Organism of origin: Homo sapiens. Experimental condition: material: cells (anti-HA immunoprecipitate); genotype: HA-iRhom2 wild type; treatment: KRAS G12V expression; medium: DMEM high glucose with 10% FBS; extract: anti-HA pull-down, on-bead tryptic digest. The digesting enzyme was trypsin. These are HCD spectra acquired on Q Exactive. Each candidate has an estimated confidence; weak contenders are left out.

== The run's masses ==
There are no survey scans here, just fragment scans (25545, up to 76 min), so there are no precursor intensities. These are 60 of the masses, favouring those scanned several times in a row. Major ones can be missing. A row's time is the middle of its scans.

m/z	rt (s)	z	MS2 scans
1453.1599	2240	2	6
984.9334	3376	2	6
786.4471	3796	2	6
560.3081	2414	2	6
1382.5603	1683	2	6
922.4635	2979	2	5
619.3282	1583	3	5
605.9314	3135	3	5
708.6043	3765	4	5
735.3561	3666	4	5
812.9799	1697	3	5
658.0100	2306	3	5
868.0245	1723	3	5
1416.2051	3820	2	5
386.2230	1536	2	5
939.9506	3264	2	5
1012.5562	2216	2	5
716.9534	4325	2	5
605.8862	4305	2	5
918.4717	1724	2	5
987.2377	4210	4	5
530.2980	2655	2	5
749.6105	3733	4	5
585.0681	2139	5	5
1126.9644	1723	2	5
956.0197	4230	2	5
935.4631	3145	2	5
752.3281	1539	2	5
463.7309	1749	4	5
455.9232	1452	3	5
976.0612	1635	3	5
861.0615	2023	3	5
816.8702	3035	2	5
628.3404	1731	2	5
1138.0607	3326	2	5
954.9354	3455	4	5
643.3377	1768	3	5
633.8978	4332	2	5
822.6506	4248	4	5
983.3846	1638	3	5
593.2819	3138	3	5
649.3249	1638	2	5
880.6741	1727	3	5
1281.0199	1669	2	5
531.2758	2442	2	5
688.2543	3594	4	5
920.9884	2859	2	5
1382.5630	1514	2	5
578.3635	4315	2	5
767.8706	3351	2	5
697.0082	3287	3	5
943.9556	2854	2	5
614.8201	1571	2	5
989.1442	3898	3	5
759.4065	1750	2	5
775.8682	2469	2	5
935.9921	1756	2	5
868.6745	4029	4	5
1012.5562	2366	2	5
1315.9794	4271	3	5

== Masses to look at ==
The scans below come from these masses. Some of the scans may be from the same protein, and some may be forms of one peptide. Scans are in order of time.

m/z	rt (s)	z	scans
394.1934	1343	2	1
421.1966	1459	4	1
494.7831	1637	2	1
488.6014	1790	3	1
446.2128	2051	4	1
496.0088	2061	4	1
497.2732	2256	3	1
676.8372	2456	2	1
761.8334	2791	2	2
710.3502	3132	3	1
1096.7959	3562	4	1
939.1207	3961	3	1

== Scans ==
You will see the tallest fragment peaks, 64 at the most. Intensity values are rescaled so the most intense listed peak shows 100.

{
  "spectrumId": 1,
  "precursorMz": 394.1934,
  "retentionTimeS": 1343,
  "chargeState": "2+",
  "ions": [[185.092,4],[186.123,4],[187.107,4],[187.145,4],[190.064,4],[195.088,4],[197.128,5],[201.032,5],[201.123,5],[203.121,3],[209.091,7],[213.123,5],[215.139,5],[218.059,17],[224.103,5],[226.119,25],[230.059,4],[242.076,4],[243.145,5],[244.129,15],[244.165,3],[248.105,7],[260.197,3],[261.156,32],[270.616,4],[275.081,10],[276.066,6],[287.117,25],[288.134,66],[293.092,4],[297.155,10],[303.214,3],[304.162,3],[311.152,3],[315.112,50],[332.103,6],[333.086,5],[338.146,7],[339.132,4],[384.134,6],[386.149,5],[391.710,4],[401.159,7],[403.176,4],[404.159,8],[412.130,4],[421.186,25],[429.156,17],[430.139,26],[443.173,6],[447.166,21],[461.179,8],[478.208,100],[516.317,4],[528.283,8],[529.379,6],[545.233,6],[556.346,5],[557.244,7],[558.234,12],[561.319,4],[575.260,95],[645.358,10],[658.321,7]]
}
What each peak is: 190.064 internal-GC(+57.02)-28; 197.128 internal-VP; 213.123 b2; 218.059 internal-GC(+57.02); 243.145 y2-18; 244.129 y2-17; 261.156 y2; 275.081 internal-C(+57.02)N; 288.134 y5(2+); 315.112 internal-PGC(+57.02); 332.103 internal-GC(+57.02)N; 403.176 y3-18; 404.159 y3-17; 421.186 y3; 429.156 internal-PGC(+57.02)N; 461.179 y4-17; 478.208 y4; 558.234 y5-17; 575.260 y5
Sequence: (+42.01)-AVPGC(+57.02)NK
Confidence in the match: 99%

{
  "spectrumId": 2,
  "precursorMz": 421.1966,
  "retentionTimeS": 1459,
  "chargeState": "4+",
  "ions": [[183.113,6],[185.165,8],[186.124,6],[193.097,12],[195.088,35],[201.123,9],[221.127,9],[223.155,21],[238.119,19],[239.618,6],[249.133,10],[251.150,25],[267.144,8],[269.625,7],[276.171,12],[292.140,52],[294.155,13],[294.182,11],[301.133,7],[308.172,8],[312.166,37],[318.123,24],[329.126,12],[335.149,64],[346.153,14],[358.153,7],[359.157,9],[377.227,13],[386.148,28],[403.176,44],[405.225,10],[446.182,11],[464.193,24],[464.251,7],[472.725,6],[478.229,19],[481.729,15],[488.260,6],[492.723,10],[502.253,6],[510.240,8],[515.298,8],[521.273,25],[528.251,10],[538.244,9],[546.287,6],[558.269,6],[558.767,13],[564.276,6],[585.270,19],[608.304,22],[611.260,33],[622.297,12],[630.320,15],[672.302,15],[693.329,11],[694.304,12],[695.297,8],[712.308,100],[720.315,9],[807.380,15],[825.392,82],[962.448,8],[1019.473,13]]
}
What each peak is: 186.124 b1; 195.088 internal-GH; 223.155 internal-HL-28; 251.150 internal-HL; 292.140 internal-PGH; 308.172 internal-GHL; 318.123 y2-17; 329.126 b2-17; 335.149 y2; 346.153 b2; 386.148 b3-17; 403.176 b3; 405.225 internal-PGHL; 446.182 y3-18; 464.193 y3; 472.725 y7-18(2+); 481.729 y7(2+); 510.240 y8(2+); 558.767 y9(2+); 611.260 y4; 694.304 y5-18; 712.308 y5; 720.315 b6; 807.380 y6-18; 825.392 y6; 962.448 y7; 1019.473 y8
Sequence: (+57.02)-KC(+57.02)GYPGHLTFEC(+57.02)R
Confidence in the match: 65%
Next best: K(+57.02)C(+57.02)GYPGHLTFEC(+57.02)R - 25%
Same sequence; the site is what is uncertain.

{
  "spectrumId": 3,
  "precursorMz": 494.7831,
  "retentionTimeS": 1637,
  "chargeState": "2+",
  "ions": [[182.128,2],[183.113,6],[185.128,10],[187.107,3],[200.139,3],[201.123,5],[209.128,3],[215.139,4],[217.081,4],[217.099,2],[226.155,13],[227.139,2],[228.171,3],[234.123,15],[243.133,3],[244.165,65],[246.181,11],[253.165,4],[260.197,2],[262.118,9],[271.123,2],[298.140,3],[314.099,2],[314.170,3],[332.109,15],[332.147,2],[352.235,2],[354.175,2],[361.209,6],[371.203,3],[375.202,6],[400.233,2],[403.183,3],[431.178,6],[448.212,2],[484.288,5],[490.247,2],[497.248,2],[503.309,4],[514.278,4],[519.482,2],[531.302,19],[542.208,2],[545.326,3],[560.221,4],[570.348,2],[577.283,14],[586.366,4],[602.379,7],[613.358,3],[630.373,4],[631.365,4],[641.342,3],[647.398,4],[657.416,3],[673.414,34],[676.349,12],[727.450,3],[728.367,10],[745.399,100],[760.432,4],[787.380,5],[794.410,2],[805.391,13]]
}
What each peak is: 226.155 y2-18; 227.139 y2-17; 234.123 a2; 244.165 y2; 262.118 b2; 371.203 internal-RVD; 375.202 b3; 484.288 internal-LRVD; 503.309 a4; 514.278 b4-17; 531.302 b4; 602.379 a5; 630.373 b5; 727.450 y6; 728.367 b6-17; 745.399 b6
Sequence: NFLRVDPK
Confidence in the match: 95%
Probably mixed in: ALEVSEDVK, charge 2, m/z 495.26; its peaks: 185.128 b2; 246.181 y2; 314.170 b3; 361.209 y3; 490.247 y4; 577.283 y5; 676.349 y6; 805.391 y7

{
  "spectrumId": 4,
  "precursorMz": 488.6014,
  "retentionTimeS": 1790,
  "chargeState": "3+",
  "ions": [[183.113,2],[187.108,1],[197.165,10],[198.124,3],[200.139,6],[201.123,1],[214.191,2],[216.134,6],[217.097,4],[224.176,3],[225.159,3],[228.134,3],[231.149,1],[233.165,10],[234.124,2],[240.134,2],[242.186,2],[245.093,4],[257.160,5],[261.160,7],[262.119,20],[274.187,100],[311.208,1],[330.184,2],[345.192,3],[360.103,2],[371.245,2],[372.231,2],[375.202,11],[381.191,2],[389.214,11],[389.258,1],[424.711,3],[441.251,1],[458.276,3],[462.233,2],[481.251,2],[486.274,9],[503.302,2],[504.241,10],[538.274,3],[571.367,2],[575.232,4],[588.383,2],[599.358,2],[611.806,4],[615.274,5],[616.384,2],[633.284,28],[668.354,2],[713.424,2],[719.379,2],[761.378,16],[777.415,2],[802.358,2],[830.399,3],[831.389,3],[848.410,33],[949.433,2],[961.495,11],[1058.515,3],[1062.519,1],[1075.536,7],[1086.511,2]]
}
What each peak is: 183.113 internal-LS-18; 198.124 internal-SK-18; 200.139 internal-NL-28; 201.123 internal-LS; 214.191 a2; 216.134 internal-SK; 224.176 b2-18; 225.159 b2-17; 228.134 internal-NL; 233.165 internal-LF-28; 234.124 internal-FN-28; 242.186 b2; 257.160 y2-17; 261.160 internal-LF; 262.119 internal-FN; 274.187 y2; 360.103 internal-EDD; 371.245 b3-18; 372.231 b3-17; 375.202 internal-LFN; 381.191 y6(2+); 389.214 y3; 389.258 b3; 424.711 y7(2+); 462.233 internal-FNLS; 481.251 y8(2+); 486.274 b4-17; 503.302 b4; 504.241 y4; 538.274 y9(2+); 588.383 a5; 599.358 b5-17; 611.806 y10(2+); 615.274 y5-18; 616.384 b5; 633.284 y5; 668.354 y11(2+); 761.378 y6; 830.399 y7-18; 831.389 y7-17; 848.410 y7; 961.495 y8; 1058.515 y9-17; 1075.536 y9
Sequence: KLFNLSKEDDVR
Confidence in the match: 99%

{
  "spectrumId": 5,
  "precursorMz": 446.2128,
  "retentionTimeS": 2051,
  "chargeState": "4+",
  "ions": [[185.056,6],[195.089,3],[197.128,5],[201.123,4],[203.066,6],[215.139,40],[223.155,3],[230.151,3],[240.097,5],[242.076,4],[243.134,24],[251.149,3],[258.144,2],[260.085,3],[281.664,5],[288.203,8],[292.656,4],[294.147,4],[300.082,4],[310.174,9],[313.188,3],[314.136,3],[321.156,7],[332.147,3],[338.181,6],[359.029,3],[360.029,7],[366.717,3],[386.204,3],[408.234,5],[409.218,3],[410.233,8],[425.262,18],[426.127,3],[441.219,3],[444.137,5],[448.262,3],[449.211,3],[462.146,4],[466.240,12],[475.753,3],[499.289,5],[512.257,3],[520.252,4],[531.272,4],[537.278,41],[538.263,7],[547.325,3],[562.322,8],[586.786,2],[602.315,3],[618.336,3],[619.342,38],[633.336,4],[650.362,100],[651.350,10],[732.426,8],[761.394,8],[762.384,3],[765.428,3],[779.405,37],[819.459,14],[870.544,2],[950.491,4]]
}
What each peak is: 185.056 b2-18; 203.066 b2; 242.076 internal-DSG-18; 258.144 internal-SGL; 260.085 internal-DSG; 281.664 y4(2+); 288.203 y2; 300.082 b3-18; 310.174 y5(2+); 332.147 internal-GHH; 366.717 y6(2+); 408.234 y3-17; 410.233 y7(2+); 425.262 y3; 444.137 b5-18; 462.146 b5; 475.753 y8(2+); 531.272 y9-17(2+); 562.322 y4; 602.315 y5-17; 619.342 y5; 732.426 y6; 819.459 y7; 950.491 y8
Sequence: DSDSGLEQMSIGHHIR
Confidence in the match: 99%

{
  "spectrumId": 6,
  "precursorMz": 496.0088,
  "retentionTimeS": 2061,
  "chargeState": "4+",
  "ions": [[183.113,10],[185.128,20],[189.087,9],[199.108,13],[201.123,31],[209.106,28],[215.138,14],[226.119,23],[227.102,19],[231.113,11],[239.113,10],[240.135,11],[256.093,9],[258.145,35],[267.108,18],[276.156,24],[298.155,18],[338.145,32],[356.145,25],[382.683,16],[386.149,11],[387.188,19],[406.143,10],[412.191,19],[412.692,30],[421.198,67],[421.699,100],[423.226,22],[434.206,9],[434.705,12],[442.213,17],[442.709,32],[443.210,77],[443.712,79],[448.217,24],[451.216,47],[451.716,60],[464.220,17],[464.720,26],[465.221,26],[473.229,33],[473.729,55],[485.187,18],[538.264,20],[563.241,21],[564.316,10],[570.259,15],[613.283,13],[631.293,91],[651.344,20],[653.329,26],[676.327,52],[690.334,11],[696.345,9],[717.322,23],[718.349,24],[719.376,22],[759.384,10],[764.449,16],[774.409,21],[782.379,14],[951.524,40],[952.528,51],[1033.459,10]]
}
What each peak is: 185.128 b2; 258.145 y2-18; 276.156 y2; 387.188 y3-18; 613.283 y5-18; 631.293 y5; 759.384 y6; 1033.459 y8
Sequence: ALTVAHELLC(+57.02)NKPEEEK
Confidence in the match: 90%

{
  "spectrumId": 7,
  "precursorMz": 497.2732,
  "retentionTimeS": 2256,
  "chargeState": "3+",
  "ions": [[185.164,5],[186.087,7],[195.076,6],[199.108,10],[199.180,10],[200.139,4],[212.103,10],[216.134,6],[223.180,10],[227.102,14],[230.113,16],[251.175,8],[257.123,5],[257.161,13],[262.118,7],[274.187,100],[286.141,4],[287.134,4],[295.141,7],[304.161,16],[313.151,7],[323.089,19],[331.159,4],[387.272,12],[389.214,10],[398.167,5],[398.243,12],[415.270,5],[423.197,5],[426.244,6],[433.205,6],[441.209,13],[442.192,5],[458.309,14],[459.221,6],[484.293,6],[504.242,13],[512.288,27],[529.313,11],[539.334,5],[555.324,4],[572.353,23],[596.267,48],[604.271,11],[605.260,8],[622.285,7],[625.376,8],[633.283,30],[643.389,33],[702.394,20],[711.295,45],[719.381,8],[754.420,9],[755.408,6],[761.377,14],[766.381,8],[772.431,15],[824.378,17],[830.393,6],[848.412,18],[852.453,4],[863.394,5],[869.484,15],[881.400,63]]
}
Compared with scan 4, the neutral mass is about 26.02 Da heavier. Shared peaks include that scan's y2, y3, y4, y5, y6 and y7. Shifted by that mass: that scan's b3 to 415.270, b4 to 529.313.
What each peak is: 251.175 b2-17; 257.161 y2-17; 274.187 y2; 387.272 a3; 389.214 y3; 398.243 b3-17; 415.270 b3; 504.242 y4; 512.288 b4-17; 529.313 b4; 625.376 b5-17; 633.283 y5; 761.377 y6; 830.393 y7-18; 848.412 y7
Sequence: (+26.02)-KLFNLSKEDDVR
Confidence in the match: 80%
Next best: anything else - 20%

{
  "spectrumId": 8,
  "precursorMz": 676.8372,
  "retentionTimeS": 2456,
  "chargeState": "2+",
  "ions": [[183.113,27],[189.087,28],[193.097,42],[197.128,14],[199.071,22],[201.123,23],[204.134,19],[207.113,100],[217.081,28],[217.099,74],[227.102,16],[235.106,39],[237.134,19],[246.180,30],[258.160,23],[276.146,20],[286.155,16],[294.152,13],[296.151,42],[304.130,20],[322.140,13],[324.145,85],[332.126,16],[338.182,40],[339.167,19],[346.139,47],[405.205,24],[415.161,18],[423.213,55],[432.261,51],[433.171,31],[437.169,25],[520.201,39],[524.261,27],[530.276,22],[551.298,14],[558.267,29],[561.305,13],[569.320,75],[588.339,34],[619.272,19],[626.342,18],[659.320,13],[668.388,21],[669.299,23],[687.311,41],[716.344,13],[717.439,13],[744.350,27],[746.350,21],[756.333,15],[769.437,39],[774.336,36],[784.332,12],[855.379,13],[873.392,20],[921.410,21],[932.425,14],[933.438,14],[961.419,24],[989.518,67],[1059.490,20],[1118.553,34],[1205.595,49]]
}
What each peak is: no assignments
Sequence: no reliable match

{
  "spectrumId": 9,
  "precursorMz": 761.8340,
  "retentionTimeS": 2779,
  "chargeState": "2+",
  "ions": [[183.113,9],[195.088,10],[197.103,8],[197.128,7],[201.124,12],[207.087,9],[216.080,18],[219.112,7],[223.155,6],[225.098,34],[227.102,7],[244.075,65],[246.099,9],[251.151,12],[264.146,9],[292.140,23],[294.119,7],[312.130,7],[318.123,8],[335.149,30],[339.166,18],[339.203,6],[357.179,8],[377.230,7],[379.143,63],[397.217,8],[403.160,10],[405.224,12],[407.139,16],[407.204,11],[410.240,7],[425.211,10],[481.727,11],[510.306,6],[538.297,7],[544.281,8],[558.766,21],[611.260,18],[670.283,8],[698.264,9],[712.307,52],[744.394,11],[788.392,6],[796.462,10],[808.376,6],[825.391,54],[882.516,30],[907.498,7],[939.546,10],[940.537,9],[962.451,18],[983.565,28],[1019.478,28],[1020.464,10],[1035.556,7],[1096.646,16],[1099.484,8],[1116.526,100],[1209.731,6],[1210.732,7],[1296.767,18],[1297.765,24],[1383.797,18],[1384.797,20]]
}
What each peak is: 195.088 internal-GH; 216.080 a2; 223.155 internal-HL-28; 244.075 b2; 251.151 internal-HL; 292.140 internal-PGH; 318.123 y2-17; 335.149 y2; 379.143 a3; 405.224 internal-PGHL; 407.139 b3; 481.727 y7(2+); 558.766 y9(2+); 611.260 y4; 698.264 b6; 712.307 y5; 825.391 y6; 962.451 y7; 1019.478 y8; 1116.526 y9
Sequence: (+26.02)-C(+57.02)GYPGHLTFEC(+57.02)R
Confidence in the match: 90%

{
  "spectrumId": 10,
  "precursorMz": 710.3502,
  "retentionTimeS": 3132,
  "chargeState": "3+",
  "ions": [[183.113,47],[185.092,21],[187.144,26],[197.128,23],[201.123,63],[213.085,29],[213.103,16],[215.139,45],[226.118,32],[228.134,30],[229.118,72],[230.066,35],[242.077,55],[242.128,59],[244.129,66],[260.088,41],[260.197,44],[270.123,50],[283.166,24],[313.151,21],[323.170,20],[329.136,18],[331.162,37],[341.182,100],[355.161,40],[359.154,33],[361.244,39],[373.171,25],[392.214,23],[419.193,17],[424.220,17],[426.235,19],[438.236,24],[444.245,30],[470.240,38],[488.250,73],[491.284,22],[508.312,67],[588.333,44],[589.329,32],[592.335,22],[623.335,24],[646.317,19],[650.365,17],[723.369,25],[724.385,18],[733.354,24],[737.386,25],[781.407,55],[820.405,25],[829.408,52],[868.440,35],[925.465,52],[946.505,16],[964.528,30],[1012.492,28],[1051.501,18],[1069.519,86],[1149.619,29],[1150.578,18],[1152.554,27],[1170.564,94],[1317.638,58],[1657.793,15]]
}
What each peak is: no assignments
Sequence: unknown

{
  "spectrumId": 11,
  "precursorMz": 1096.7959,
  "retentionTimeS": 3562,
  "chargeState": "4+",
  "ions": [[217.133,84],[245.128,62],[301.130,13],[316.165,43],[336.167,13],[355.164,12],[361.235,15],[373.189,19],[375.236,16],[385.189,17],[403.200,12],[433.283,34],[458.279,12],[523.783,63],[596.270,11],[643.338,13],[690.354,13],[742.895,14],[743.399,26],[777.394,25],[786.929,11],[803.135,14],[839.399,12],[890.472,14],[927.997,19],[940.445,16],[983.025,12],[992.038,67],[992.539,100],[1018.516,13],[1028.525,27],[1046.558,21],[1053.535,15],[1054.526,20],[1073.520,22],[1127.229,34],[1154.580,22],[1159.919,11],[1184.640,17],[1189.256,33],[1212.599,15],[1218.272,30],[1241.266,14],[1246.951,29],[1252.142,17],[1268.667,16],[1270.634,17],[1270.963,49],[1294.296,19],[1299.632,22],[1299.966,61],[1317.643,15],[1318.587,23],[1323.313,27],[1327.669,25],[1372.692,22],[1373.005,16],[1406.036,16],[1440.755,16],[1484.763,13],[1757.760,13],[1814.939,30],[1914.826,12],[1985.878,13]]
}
What each peak is: 375.236 y3; 523.783 y8(2+); 927.997 y15(2+); 983.025 y16-18(2+); 992.038 y16(2+); 992.539 y16(2+) M+1; 1046.558 y8; 1159.919 y29(3+); 1246.951 y32(3+); 1270.634 y33(3+); 1270.963 y33(3+) M+1; 1299.632 y34(3+); 1299.966 y34(3+) M+1; 1323.313 y35(3+)
Sequence: GIPFASASSSVYYGSYSRPYGSDKPWPSLLDKEREESLR as its M+2 isotope
Confidence in the match: 60%
Next best: anything else - 40%

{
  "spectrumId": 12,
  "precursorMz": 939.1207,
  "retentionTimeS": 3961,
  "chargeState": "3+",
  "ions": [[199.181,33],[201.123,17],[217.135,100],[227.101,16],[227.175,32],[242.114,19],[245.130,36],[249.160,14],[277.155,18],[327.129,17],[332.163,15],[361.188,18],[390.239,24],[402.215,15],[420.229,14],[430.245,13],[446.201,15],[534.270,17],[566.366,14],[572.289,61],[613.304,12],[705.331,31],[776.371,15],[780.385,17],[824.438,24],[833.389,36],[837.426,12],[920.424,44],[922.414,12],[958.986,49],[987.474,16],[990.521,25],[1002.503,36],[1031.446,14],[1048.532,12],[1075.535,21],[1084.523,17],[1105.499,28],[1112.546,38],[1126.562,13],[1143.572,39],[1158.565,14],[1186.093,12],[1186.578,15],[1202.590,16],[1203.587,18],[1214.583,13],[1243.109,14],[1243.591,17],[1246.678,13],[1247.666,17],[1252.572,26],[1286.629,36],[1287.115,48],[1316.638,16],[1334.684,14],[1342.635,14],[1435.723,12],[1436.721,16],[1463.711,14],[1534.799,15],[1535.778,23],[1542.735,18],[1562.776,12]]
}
What each peak is: no assignments
Sequence: unidentified

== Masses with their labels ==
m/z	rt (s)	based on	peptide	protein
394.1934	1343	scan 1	(+42.01)-AVPGC(+57.02)NK	SREK1IP1
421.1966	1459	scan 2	(+57.02)-KC(+57.02)GYPGHLTFEC(+57.02)R (site uncertain)	SREK1IP1
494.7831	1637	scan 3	NFLRVDPK	SREK1IP1
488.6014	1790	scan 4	KLFNLSKEDDVR	RPS6
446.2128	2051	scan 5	DSDSGLEQMSIGHHIR	MLF2
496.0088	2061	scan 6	ALTVAHELLC(+57.02)NKPEEEK	CEBPZ
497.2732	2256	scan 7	(+26.02)-KLFNLSKEDDVR (uncertain)	RPS6, if the peptide is right
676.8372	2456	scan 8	unassigned	-
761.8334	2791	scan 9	(+26.02)-C(+57.02)GYPGHLTFEC(+57.02)R	SREK1IP1
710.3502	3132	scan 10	unassigned	-
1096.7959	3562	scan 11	GIPFASASSSVYYGSYSRPYGSDKPWPSLLDKEREESLR as its M+2 isotope (uncertain)	NKAP, if the peptide is right
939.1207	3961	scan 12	unassigned	-

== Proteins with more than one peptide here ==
- Scans 1, 2, 3 and 9: 4 peptides of Protein SREK1IP1 (SREK1IP1, Q8N9Q2). These scans cover residues 2-8 and 17-37 of its 155 residues.